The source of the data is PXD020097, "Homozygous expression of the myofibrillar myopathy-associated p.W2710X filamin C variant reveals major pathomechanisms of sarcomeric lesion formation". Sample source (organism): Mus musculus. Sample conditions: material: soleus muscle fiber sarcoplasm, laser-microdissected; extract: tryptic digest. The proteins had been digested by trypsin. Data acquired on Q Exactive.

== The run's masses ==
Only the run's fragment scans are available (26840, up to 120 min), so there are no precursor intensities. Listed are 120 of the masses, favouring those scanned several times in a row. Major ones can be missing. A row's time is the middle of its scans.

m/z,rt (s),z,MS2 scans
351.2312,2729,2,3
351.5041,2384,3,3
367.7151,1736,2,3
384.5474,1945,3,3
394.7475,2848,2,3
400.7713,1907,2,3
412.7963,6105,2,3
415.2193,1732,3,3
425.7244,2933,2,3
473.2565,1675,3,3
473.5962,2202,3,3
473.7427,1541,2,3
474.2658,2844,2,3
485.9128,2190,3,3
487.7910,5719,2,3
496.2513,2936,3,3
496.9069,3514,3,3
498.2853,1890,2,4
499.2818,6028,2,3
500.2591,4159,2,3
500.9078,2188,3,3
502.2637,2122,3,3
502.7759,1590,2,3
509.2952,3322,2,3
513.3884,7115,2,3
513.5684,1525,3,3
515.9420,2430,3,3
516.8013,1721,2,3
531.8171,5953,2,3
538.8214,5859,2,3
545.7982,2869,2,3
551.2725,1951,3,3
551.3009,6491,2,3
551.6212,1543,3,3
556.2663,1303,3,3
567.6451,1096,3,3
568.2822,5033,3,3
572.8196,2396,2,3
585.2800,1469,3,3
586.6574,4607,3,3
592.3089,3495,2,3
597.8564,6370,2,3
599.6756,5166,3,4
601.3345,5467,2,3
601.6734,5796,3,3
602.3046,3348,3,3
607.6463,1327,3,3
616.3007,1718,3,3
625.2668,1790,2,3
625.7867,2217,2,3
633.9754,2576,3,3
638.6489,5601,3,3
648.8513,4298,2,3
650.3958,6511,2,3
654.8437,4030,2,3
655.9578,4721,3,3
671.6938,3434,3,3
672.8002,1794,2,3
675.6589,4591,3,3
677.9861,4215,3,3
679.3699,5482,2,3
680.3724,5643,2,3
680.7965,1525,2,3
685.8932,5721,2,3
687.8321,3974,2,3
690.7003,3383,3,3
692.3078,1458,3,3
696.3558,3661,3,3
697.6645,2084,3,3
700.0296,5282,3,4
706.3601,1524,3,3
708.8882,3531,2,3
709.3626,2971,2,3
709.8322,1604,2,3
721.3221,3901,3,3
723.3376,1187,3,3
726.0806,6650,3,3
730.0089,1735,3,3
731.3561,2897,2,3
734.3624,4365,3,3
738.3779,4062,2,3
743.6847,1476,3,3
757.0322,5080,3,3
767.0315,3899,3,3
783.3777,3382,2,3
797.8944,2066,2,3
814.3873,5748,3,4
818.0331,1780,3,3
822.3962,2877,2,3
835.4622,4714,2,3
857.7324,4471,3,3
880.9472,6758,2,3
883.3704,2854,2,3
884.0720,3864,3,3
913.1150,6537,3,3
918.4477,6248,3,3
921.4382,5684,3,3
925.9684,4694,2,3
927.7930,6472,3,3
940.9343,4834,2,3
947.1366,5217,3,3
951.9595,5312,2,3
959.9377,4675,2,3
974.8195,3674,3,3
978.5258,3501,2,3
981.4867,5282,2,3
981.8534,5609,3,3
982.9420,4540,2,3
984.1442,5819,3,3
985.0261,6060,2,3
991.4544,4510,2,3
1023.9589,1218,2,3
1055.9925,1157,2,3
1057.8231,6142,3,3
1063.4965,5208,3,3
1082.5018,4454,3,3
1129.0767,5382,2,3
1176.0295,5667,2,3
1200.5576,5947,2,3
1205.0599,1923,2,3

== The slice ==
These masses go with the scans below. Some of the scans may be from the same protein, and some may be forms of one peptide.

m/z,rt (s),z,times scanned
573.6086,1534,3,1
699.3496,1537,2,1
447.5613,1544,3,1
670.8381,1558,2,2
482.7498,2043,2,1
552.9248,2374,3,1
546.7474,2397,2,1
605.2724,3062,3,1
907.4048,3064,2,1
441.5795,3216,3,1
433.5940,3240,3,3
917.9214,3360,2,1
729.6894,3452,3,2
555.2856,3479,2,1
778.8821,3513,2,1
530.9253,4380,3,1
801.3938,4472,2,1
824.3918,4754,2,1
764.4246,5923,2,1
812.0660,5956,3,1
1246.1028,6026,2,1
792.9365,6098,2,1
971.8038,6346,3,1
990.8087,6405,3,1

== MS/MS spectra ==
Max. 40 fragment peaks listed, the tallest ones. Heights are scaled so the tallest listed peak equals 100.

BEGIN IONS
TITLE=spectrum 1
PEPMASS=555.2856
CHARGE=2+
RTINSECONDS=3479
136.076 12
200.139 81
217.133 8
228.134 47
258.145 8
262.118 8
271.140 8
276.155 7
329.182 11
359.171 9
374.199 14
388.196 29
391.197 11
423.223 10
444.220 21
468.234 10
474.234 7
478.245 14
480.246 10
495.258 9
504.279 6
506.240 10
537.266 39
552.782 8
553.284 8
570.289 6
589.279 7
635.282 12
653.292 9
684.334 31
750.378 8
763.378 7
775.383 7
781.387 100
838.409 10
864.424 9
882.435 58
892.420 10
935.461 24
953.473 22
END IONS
Match: [+57.0215]-VATPFGGFEK
Certainty: probable
Source protein: Myozenin-2 (Myoz2, Q9JJW5)
Annotated peaks: 200.139: a2 | 228.134: b2 | 258.145: y2-18 | 262.118: int. FGG | 276.155: y2 | 329.182: b3 | 359.171: int. PFGG | 391.197: y7^2+ | 423.223: y3 | 468.234: y9-18^2+ | 480.246: y4 | 506.240: int. PFGGF | 537.266: y5 | 635.282: int. PFGGFE | 684.334: y6 | 763.378: y7-18 | 781.387: y7 | 864.424: y8-18 | 882.435: y8 | 935.461: y9-18 | 953.473: y9

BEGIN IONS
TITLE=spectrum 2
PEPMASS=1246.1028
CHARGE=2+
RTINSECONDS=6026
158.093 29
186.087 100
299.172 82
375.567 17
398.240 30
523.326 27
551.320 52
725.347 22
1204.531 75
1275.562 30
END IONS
Match: [+57.0215]-GALVLGYEGWLAGYQMNFETSK
Certainty: uncertain
Source protein: Non-selective voltage-gated ion channel VDAC1 (Vdac1, Q60932), if the peptide is right
Annotated peaks: 158.093: a2 | 186.087: b2 | 299.172: b3 | 398.240: b4 | 725.347: y6 | 1204.531: y10 | 1275.562: y11

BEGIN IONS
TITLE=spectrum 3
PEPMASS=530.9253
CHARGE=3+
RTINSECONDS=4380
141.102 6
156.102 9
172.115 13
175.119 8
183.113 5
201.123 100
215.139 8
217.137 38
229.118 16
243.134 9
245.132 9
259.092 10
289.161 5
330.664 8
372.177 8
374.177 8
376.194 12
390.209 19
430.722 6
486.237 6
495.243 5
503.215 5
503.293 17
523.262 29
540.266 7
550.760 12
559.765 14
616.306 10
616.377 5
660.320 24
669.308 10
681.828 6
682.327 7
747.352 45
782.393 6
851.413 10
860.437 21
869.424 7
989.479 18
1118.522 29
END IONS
Match: DIMIEELSHFSNR
Certainty: secure
Source protein: Myozenin-2 (Myoz2, Q9JJW5)
Annotated peaks: 175.119: y1 | 201.123: a2 | 215.139: int. IE-28 | 217.137: int. IM-28 | 229.118: b2 | 243.134: int. IE | 245.132: int. IM | 259.092: int. EE | 289.161: y2 | 330.664: y5^2+ | 372.177: int. IEE | 374.177: y6^2+ | 376.194: y3 | 430.722: y7^2+ | 486.237: y8-18^2+ | 495.243: y8^2+ | 503.215: int. MIEE | 523.262: y4 | 550.760: y9-18^2+ | 559.765: y9^2+ | 616.306: y10^2+ | 660.320: y5 | 681.828: y11^2+ | 682.327: y11^2+ isotope | 747.352: y6 | 860.437: y7 | 989.479: y8 | 1118.522: y9

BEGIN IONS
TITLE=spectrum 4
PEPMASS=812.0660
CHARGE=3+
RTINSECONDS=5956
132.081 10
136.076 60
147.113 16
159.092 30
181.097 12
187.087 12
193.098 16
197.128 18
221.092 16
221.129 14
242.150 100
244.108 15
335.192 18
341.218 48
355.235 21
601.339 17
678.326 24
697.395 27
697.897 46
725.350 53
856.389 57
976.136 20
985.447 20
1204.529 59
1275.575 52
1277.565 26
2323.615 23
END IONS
Match: GALVLGYEGWLAGYQMNFETSK
Certainty: probable
Source protein: Non-selective voltage-gated ion channel VDAC1 (Vdac1, Q60932)
Annotated peaks: 136.076: imm. Y | 147.113: y1 | 159.092: y3-18^2+ | 193.098: int. GY-28 | 221.092: int. GY | 242.150: b3 | 244.108: int. GW | 335.192: y3 | 341.218: b4 | 725.350: y6 | 856.389: y7 | 1204.529: y10 | 1275.575: y11

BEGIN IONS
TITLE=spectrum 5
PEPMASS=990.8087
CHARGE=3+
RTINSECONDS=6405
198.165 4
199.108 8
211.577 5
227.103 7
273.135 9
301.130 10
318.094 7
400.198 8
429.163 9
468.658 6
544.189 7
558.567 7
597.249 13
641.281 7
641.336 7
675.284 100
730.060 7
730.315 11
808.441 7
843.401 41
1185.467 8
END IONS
Match: [+57.0215]-GWVSENIPVVITTEPTEDATVPESDDL
Certainty: uncertain
Source protein: Myozenin-2 (Myoz2, Q9JJW5), if the peptide is right
Annotated peaks: 199.108: int. PT | 227.103: int. EP | 273.135: a2 | 301.130: b2 | 318.094: int. SDD | 400.198: b3 | 429.163: int. PESD | 544.189: int. PESDD | 675.284: y6 | 730.315: b6 | 843.401: b7

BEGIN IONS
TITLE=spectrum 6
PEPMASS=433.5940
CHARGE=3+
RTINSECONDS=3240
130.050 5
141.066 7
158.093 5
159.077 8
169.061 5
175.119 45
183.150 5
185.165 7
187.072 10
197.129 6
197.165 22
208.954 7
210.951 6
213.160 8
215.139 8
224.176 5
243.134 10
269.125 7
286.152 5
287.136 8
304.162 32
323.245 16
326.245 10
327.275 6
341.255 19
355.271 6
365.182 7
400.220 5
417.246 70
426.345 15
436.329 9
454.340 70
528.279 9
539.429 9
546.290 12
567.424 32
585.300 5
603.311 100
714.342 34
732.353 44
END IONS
Match: KLVILEGELER
Certainty: secure
Source protein: Tropomyosin beta chain (Tpm2, P58774)
Annotated peaks: 158.093: y1-17 | 159.077: int. EG-28 | 169.061: int. EG-18 | 175.119: y1 | 185.165: int. LV-28 | 187.072: int. EG | 213.160: int. LV | 215.139: int. LE-28 | 224.176: b2-18 | 243.134: int. LE | 286.152: y2-18 | 287.136: y2-17 | 304.162: y2 | 323.245: b3-18 | 326.245: int. LVI | 341.255: b3 | 400.220: y3-17 | 417.246: y3 | 426.345: a4 | 436.329: b4-18 | 454.340: b4 | 528.279: y4-18 | 539.429: a5 | 546.290: y4 | 567.424: b5 | 585.300: y5-18 | 603.311: y5 | 714.342: y6-18 | 732.353: y6

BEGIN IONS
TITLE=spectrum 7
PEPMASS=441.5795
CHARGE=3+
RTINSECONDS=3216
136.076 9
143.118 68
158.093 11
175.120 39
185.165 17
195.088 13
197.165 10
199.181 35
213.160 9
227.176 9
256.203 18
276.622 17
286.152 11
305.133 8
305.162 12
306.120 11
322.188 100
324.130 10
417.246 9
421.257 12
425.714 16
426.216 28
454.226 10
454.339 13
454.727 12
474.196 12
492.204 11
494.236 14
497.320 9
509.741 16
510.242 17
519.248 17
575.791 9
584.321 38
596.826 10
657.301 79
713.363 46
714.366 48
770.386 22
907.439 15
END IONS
Match: KLVILEGELER, carrying an aluminium ion in place of three protons (+23.958 Da) at an undetermined site
Certainty: outside chance
Source protein: Tropomyosin beta chain (Tpm2, P58774), if the peptide is right
Annotated peaks: 158.093: y1-17 | 175.120: y1 | 276.622: y4-18^2+ | 286.152: y2-18 | 305.133: y5-18^2+ | 417.246: y3 | 454.339: b4

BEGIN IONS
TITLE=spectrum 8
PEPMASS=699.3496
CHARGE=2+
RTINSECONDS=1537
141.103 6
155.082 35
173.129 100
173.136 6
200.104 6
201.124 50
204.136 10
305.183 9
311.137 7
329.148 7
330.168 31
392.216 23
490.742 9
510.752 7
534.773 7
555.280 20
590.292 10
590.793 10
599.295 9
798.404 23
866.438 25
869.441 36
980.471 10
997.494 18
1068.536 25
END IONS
Match: no peptide assigned

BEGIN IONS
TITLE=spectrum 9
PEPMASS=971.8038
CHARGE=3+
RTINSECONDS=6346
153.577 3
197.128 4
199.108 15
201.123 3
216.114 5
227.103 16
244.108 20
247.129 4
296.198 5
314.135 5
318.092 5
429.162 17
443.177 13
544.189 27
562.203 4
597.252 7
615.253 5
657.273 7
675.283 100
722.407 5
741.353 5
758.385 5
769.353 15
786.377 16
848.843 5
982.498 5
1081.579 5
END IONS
Match: GWVSENIPVVITTEPTEDATVPESDDL
Certainty: uncertain
Source protein: Myozenin-2 (Myoz2, Q9JJW5), if the peptide is right
Annotated peaks: 197.128: int. PV | 199.108: int. PT | 201.123: int. TV | 216.114: a2 | 227.103: int. EP | 244.108: b2 | 247.129: y2 | 296.198: int. PVV | 314.135: int. PES | 318.092: int. SDD | 429.162: int. PESD | 443.177: int. PTED | 544.189: int. PESDD | 657.273: y6-18 | 675.283: y6 | 758.385: a7 | 769.353: b7-17 | 786.377: b7 | 982.498: b9

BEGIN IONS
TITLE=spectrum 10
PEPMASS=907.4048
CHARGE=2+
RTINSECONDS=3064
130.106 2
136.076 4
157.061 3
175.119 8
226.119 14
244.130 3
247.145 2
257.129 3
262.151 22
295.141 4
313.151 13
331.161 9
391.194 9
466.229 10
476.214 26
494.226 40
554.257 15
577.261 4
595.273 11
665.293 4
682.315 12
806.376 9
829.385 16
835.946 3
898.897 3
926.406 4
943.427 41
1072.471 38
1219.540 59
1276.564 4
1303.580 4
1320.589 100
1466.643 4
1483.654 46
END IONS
Match: SDKYTFENFQYESR
Certainty: secure
Source protein: Myozenin-2 (Myoz2, Q9JJW5)
Annotated peaks: 136.076: imm. Y | 175.119: y1 | 244.130: int. DK | 262.151: y2 | 313.151: b3-18 | 331.161: b3 | 391.194: y3 | 466.229: a4 | 476.214: b4-18 | 494.226: b4 | 554.257: y4 | 577.261: b5-18 | 595.273: b5 | 665.293: y5-17 | 682.315: y5 | 806.376: y12^2+ | 829.385: y6 | 898.897: parent-17^2+ | 926.406: y7-17 | 943.427: y7 | 1072.471: y8 | 1219.540: y9 | 1320.589: y10 | 1483.654: y11

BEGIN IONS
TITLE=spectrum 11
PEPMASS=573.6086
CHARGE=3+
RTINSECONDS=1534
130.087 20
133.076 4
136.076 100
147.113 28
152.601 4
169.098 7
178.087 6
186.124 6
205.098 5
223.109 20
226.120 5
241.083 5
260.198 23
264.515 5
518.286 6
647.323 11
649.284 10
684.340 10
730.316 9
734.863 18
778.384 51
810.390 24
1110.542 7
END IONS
Match: YSTKEDK[+57.0215]YEEEIK
Certainty: outside chance
Also possible: YSTKED[+57.0215]KYEEEIK - outside chance; YSTKE[+57.0215]DKYEEEIK - outside chance; YSTK[+57.0215]EDKYEEEIK - outside chance
Source protein: Tropomyosin beta chain (Tpm2, P58774), if the peptide is right
Annotated peaks (top candidate): 130.087: y1-17 | 136.076: imm. Y | 147.113: y1 | 223.109: a2 | 260.198: y2 | 518.286: y4 | 647.323: y5 | 684.340: y10^2+ | 730.316: b11^2+ | 734.863: y11^2+ | 778.384: y12^2+ | 810.390: y6 | 1110.542: y8

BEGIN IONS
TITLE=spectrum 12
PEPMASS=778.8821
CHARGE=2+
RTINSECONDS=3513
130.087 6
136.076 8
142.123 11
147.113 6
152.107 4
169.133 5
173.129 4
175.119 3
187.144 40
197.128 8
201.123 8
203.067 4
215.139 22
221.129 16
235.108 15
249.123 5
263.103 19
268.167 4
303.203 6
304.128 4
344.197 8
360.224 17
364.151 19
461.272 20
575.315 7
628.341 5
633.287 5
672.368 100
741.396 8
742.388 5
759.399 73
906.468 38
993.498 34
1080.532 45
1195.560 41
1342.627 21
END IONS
Match: LTFDSSFSPNTGK[+27.9949]K
Certainty: probable
Source protein: Non-selective voltage-gated ion channel VDAC1 (Vdac1, Q60932)
Annotated peaks: 130.087: y1-17 | 147.113: y1 | 187.144: a2 | 197.128: b2-18 | 203.067: int. DS | 215.139: b2 | 221.129: int. TF-28 | 235.108: int. SF | 249.123: int. TF | 263.103: int. FD | 303.203: y2 | 344.197: b3-18 | 360.224: y3 | 364.151: int. TFD | 461.272: y4 | 575.315: y5 | 633.287: b6-18 | 672.368: y6 | 741.396: y7-18 | 759.399: y7 | 906.468: y8 | 993.498: y9 | 1080.532: y10 | 1195.560: y11 | 1342.627: y12

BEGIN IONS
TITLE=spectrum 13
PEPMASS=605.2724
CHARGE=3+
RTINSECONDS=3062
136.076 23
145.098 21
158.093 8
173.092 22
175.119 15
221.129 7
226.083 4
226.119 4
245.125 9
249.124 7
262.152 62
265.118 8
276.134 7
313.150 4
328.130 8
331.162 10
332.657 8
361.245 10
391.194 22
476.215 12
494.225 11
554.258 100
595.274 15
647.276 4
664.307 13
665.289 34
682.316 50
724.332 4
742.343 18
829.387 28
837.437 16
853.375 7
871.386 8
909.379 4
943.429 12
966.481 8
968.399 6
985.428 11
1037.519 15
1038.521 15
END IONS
Same neutral mass as scan 10, at another charge and at about the same time. The peaks in common include that scan's b5, y1, y2, y3, y4, y5, y6 and y7.
Match: SDKYTFENFQYESR
Certainty: secure
Source protein: Myozenin-2 (Myoz2, Q9JJW5)
Annotated peaks: 136.076: imm. Y | 158.093: y1-17 | 175.119: y1 | 221.129: int. TF-28 | 245.125: y2-17 | 249.124: int. TF | 262.152: y2 | 265.118: int. YT | 276.134: int. FQ | 313.150: b3-18 | 331.162: b3 | 332.657: y5-18^2+ | 391.194: y3 | 476.215: b4-18 | 494.225: b4 | 554.258: y4 | 595.274: b5 | 664.307: y5-18 | 665.289: y5-17 | 682.316: y5 | 724.332: b6-18 | 742.343: b6 | 829.387: y6 | 853.375: b7-18 | 871.386: b7 | 943.429: y7 | 968.399: b8-17 | 985.428: b8

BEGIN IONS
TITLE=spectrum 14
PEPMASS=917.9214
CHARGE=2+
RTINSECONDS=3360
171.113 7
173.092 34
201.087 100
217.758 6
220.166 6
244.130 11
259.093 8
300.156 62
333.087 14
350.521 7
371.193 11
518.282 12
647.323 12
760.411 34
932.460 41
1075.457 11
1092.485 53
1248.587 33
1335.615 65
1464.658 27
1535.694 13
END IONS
Match: AEVAESK[+27.9949]C[+57.0215]GDLEEELK
Certainty: probable
Source protein: Tropomyosin beta chain (Tpm2, P58774)
Annotated peaks: 171.113: int. VA | 173.092: a2 | 201.087: b2 | 244.130: int. SK[+27.9949] | 259.093: int. EE | 300.156: b3 | 333.087: int. C[+57.0215]GD | 371.193: b4 | 518.282: y4 | 647.323: y5 | 760.411: y6 | 932.460: y8 | 1092.485: y9 | 1248.587: y10 | 1335.615: y11 | 1464.658: y12 | 1535.694: y13

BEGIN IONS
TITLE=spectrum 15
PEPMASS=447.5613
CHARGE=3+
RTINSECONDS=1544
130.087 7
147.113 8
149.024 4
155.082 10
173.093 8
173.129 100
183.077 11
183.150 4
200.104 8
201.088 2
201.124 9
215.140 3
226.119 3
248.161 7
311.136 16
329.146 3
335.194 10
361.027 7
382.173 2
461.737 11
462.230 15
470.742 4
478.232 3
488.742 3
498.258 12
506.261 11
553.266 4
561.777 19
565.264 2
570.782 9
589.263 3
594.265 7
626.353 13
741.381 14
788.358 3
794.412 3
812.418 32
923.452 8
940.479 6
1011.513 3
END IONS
Match: SLEAQADKYSTK
Certainty: secure
Source protein: Tropomyosin beta chain (Tpm2, P58774)
Annotated peaks: 130.087: y1-17 | 147.113: y1 | 173.093: int. EA-28 | 173.129: a2 | 183.077: int. EA-18 | 200.104: int. AQ | 201.088: int. EA | 201.124: b2 | 248.161: y2 | 311.136: int. EAQ-18 | 329.146: int. EAQ | 335.194: y3 | 461.737: y8-18^2+ | 462.230: y8-17^2+ | 470.742: y8^2+ | 478.232: int. ADKY | 498.258: y4 | 506.261: y9^2+ | 561.777: y10-18^2+ | 570.782: y10^2+ | 626.353: y5 | 741.381: y6 | 794.412: y7-18 | 812.418: y7 | 923.452: y8-17 | 940.479: y8 | 1011.513: y9

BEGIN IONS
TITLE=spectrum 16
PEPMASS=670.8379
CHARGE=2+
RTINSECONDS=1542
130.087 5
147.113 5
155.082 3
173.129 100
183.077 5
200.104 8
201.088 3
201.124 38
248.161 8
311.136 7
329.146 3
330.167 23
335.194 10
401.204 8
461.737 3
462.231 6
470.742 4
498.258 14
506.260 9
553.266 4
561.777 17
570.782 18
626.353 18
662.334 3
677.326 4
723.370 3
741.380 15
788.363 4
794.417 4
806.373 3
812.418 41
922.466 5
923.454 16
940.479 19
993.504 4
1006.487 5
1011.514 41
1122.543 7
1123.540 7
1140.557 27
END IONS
The same neutral mass as scan 15, in a different charge state and at about the same time. Recurring here: that scan's y5, y6, y7, y8, y8^2+, y9, y9^2+ and y10^2+.
Match: SLEAQADKYSTK
Certainty: secure
Source protein: Tropomyosin beta chain (Tpm2, P58774)
Annotated peaks: 130.087: y1-17 | 147.113: y1 | 173.129: a2 | 183.077: int. EA-18 | 200.104: int. AQ | 201.088: int. EA | 201.124: b2 | 248.161: y2 | 311.136: int. EAQ-18 | 329.146: int. EAQ | 330.167: b3 | 335.194: y3 | 401.204: b4 | 461.737: y8-18^2+ | 462.231: y8-17^2+ | 470.742: y8^2+ | 498.258: y4 | 506.260: y9^2+ | 561.777: y10-18^2+ | 570.782: y10^2+ | 626.353: y5 | 662.334: parent-17^2+ | 723.370: y6-18 | 741.380: y6 | 812.418: y7 | 922.466: y8-18 | 923.454: y8-17 | 940.479: y8 | 993.504: y9-18 | 1006.487: b9 | 1011.514: y9 | 1122.543: y10-18 | 1123.540: y10-17 | 1140.557: y10

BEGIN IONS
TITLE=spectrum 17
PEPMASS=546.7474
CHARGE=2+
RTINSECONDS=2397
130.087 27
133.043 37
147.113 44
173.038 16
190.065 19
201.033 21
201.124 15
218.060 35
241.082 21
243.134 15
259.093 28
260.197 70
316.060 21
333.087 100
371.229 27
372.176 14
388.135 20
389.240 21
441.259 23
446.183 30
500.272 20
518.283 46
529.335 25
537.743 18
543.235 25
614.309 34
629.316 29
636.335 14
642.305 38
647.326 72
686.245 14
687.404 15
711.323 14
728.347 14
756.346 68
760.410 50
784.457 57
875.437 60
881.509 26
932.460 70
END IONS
Against scan 14, the neutral mass is about 742.35 Da lighter. Shared peaks include that scan's y4, y5, y6 and y8.
Match: C[+57.0215]GDLEEELK
Certainty: secure
Source protein: Tropomyosin beta chain (Tpm2, P58774) (or a close relative)
Annotated peaks: 130.087: y1-17 | 133.043: a1 | 147.113: y1 | 190.065: a2 | 218.060: b2 | 241.082: int. EE-18 | 243.134: int. LE | 259.093: int. EE | 260.197: y2 | 333.087: b3 | 371.229: y3-18 | 372.176: int. LEE | 388.135: int. EEE | 389.240: y3 | 500.272: y4-18 | 518.283: y4 | 537.743: parent-18^2+ | 629.316: y5-18 | 647.326: y5 | 686.245: b6-18 | 760.410: y6 | 875.437: y7 | 932.460: y8
Looks chimeric with: C[+57.0215]REPVNPPSAPSVVK/3 at m/z 546.29, with 446.183: b3 | 529.335: y5 | 543.235: b4 | 642.305: b5 | 687.404: y7 | 756.346: b6 | 784.457: y8 | 881.509: y9

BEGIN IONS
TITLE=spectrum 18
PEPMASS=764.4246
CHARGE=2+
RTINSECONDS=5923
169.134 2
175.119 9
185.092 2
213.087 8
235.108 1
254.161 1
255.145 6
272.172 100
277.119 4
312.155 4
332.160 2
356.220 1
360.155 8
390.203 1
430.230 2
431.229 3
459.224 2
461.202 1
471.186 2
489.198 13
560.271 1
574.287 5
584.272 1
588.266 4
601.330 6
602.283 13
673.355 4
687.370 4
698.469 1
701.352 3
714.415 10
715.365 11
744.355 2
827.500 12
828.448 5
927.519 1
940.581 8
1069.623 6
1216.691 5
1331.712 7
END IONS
Match: VPDFELLLLTDPR
Certainty: secure
Source protein: Myozenin-2 (Myoz2, Q9JJW5)
Annotated peaks: 169.134: a2 | 175.119: y1 | 185.092: int. PD-28 | 213.087: int. PD | 254.161: y2-18 | 255.145: y2-17 | 272.172: y2 | 277.119: int. FE | 312.155: b3 | 356.220: int. ELL | 360.155: int. PDF | 390.203: int. FEL | 431.229: a4 | 459.224: b4 | 489.198: int. PDFE | 560.271: a5 | 588.266: b5 | 601.330: y5 | 602.283: int. PDFEL | 673.355: a6 | 701.352: b6 | 714.415: y6 | 715.365: int. PDFELL | 827.500: y7 | 927.519: b8 | 940.581: y8 | 1069.623: y9 | 1216.691: y10 | 1331.712: y11

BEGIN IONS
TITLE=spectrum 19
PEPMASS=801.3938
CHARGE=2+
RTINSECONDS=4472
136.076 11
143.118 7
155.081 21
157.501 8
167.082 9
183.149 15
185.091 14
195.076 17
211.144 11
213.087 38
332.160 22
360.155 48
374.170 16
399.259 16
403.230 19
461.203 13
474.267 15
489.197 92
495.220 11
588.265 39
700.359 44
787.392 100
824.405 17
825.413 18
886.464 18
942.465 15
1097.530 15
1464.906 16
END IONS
Match: [+27.9949]-SPFEVQVSPEAGAQK
Certainty: probable
Source protein: Filamin-C (Flnc, Q8VHX6)
Annotated peaks: 185.091: a2 | 195.076: b2-18 | 213.087: b2 | 332.160: a3 | 360.155: b3 | 374.170: int. PFE | 403.230: y4 | 461.203: a4 | 474.267: y5 | 489.197: b4 | 588.265: b5 | 700.359: y7 | 787.392: y8 | 886.464: y9

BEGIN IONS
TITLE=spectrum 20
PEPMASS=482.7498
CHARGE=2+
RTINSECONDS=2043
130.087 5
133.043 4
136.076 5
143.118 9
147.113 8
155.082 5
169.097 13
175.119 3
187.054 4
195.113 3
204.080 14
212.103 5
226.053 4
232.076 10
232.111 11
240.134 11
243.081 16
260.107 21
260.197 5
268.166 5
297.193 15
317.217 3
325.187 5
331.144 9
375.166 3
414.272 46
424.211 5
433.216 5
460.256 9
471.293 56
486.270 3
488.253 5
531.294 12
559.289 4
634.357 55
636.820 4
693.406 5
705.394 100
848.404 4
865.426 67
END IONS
Match: VC[+57.0215]AYGPGLK
Certainty: secure
Source protein: Filamin-C (Flnc, Q8VHX6)
Annotated peaks: 130.087: y1-17 | 133.043: imm. C(cam) | 136.076: imm. Y | 147.113: y1 | 155.082: int. GP | 204.080: int. C[+57.0215]A-28 | 212.103: int. GPG | 232.076: int. C[+57.0215]A | 232.111: a2 | 260.107: b2 | 260.197: y2 | 268.166: int. PGL | 317.217: y3 | 325.187: int. GPGL | 331.144: b3 | 375.166: int. YGPG | 414.272: y4 | 433.216: y8^2+ | 471.293: y5 | 634.357: y6 | 705.394: y7 | 848.404: y8-17 | 865.426: y8

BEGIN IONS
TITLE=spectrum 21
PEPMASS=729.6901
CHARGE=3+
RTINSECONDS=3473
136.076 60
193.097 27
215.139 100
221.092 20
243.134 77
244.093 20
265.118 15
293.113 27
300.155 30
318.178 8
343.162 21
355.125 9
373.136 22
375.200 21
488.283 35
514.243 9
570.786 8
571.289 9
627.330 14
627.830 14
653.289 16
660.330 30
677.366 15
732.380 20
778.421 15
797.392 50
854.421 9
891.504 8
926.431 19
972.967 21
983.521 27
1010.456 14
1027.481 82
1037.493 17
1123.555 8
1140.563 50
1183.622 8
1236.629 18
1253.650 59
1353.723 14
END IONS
Match: IEGYEDQVLITEHGDLGNGK
Certainty: secure
Source protein: F-actin-capping protein subunit alpha-2 (Capza2, P47754)
Annotated peaks: 136.076: imm. Y | 193.097: int. GY-28 | 215.139: a2 | 221.092: int. GY | 243.134: b2 | 244.093: int. DQ | 265.118: int. YE-28 | 293.113: int. YE | 300.155: b3 | 318.178: y3 | 343.162: int. DQV | 355.125: int. EDQ-18 | 373.136: int. EDQ | 375.200: y4 | 488.283: y5 | 514.243: y10^2+ | 570.786: y11^2+ | 571.289: y11^2+ isotope | 627.330: y12^2+ | 627.830: y12^2+ isotope | 660.330: y7 | 732.380: y14-17^2+ | 797.392: y8 | 854.421: y16-17^2+ | 926.431: y9 | 972.967: y18^2+ | 1010.456: y10-17 | 1027.481: y10 | 1037.493: y19^2+ | 1140.563: y11 | 1236.629: y12-17 | 1253.650: y12

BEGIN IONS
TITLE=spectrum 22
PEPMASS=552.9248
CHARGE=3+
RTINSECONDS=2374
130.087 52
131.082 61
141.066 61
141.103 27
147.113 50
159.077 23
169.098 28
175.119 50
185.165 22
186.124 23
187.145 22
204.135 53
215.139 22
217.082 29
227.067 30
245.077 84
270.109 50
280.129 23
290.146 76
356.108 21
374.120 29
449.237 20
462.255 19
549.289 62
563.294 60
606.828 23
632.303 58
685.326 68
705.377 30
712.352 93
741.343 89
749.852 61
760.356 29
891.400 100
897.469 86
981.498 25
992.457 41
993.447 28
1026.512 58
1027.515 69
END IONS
Match: GTEDEVEK[+57.0215]YSESVK
Certainty: probable
Source protein: Tropomyosin beta chain (Tpm2, P58774)
Annotated peaks: 130.087: y1-17 | 131.082: a2 | 141.066: b2-18 | 147.113: y1 | 159.077: b2 | 217.082: int. SE | 227.067: int. ED-18 | 245.077: int. ED | 270.109: b3-18 | 356.108: int. EDE-18 | 374.120: int. EDE | 449.237: y7^2+ | 462.255: y4 | 549.289: y5 | 563.294: y9^2+ | 685.326: y11^2+ | 712.352: y6 | 741.343: y12-17^2+ | 749.852: y12^2+ | 897.469: y7 | 1026.512: y8 | 1027.515: y8 isotope

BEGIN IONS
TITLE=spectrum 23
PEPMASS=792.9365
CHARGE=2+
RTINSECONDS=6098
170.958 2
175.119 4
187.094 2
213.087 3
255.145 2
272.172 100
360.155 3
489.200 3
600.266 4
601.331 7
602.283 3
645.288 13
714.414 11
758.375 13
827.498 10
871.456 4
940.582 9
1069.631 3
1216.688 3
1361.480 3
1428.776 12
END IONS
Compared with scan 18, this peptide measures about 57.02 Da heavier. Recurring here: scan 18's y1, y2, y5, y6, y7, y8, y9 and y10. Shifted by that mass: scan 18's b5 to 645.288, b6 to 758.375.
Match: [+57.0215]-VPDFELLLLTDPR
Certainty: probable
Source protein: Myozenin-2 (Myoz2, Q9JJW5)
Annotated peaks: 175.119: y1 | 213.087: int. PD | 255.145: y2-17 | 272.172: y2 | 360.155: int. PDF | 489.200: int. PDFE | 601.331: y5 | 602.283: int. PDFEL | 645.288: b5 | 714.414: y6 | 758.375: b6 | 827.498: y7 | 871.456: b7 | 940.582: y8 | 1069.631: y9 | 1216.688: y10 | 1428.776: y12

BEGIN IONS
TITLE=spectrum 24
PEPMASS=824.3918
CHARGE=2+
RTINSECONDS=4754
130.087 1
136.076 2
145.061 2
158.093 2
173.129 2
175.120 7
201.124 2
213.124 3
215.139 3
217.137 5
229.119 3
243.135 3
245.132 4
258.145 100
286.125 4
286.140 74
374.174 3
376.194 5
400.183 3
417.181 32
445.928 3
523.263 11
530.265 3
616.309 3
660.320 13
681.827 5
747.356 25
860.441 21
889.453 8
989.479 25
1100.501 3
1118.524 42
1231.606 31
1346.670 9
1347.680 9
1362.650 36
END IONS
Relative to scan 3, the neutral mass is about 57.01 Da heavier. Recurring here: scan 3's y4, y5, y6, y7, y8, y9, y10^2+ and y11^2+. Moved by the same mass: scan 3's b2 to 286.140.
Match: [+57.0215]-DIMIEELSHFSNR
Certainty: uncertain
Also possible: D[+57.0215]IMIEELSHFSNR - outside chance
Source protein: Myozenin-2 (Myoz2, Q9JJW5), if the peptide is right
Annotated peaks (top candidate): 145.061: a1 | 158.093: y1-17 | 173.129: int. LS-28 | 175.120: y1 | 201.124: int. LS | 215.139: int. IE-28 | 217.137: int. IM-28 | 243.135: int. IE | 245.132: int. IM | 258.145: a2 | 286.140: b2 | 374.174: int. MIE | 376.194: y3 | 417.181: b3 | 523.263: y4 | 530.265: b4 | 616.309: y10^2+ | 660.320: y5 | 681.827: y11^2+ | 747.356: y6 | 860.441: y7 | 989.479: y8 | 1118.524: y9 | 1231.606: y10 | 1362.650: y11

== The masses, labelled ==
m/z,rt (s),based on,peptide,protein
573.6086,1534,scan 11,YSTKEDK[+57.0215]YEEEIK (only a guess),"Tpm2, if the peptide is right"
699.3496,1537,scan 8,no label,-
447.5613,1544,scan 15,SLEAQADKYSTK,Tpm2
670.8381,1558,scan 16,SLEAQADKYSTK,Tpm2
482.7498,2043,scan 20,VC[+57.0215]AYGPGLK,Flnc
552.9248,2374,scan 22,GTEDEVEK[+57.0215]YSESVK,Tpm2
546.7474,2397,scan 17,C[+57.0215]GDLEEELK,Tpm2 (or a close relative)
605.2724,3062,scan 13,SDKYTFENFQYESR,Myoz2
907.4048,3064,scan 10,SDKYTFENFQYESR,Myoz2
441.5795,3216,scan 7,KLVILEGELER with an aluminium ion in place of three protons (+23.958 Da) (unlocalised) (only a guess),"Tpm2, if the peptide is right"
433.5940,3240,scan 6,KLVILEGELER,Tpm2
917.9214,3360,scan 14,AEVAESK[+27.9949]C[+57.0215]GDLEEELK,Tpm2
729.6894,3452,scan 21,IEGYEDQVLITEHGDLGNGK,Capza2
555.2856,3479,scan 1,[+57.0215]-VATPFGGFEK,Myoz2
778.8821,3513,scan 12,LTFDSSFSPNTGK[+27.9949]K,Vdac1
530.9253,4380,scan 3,DIMIEELSHFSNR,Myoz2
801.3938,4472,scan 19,[+27.9949]-SPFEVQVSPEAGAQK,Flnc
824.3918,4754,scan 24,[+57.0215]-DIMIEELSHFSNR (uncertain),"Myoz2, if the peptide is right"
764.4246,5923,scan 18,VPDFELLLLTDPR,Myoz2
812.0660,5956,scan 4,GALVLGYEGWLAGYQMNFETSK,Vdac1
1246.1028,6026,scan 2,[+57.0215]-GALVLGYEGWLAGYQMNFETSK (only a guess),"Vdac1, if the peptide is right"
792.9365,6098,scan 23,[+57.0215]-VPDFELLLLTDPR,Myoz2
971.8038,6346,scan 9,GWVSENIPVVITTEPTEDATVPESDDL (uncertain),"Myoz2, if the peptide is right"
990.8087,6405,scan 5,[+57.0215]-GWVSENIPVVITTEPTEDATVPESDDL (only a guess),"Myoz2, if the peptide is right"

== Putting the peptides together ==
- Scans 1, 3, 10, 13, 18 and 23: 4 peptides of Myozenin-2 (Myoz2, Q9JJW5). These scans cover residues 41-53, 65-78, 188-197 and 206-218 of its 264 residues. Scans 5, 9 and 24 may belong here too.
- Scans 4 and 12: 2 peptides of Non-selective voltage-gated ion channel VDAC1 (Vdac1, Q60932). These scans cover residues 110-123 and 153-174 of its 296 residues. Scan 2 may belong here too.
- Scans 6, 14, 15, 16, 17 and 22: 5 peptides of Tropomyosin beta chain (Tpm2, P58774). These scans cover residues 52-65, 168-178, 183-198 and 206-217 of its 284 residues. 1 of the peptides could also come from a close relative. Scans 7 and 11 may belong here too.
- Scans 19 and 20: 2 peptides of Filamin-C (Flnc, Q8VHX6). These scans cover residues 560-574 and 1066-1074 of its 2726 residues.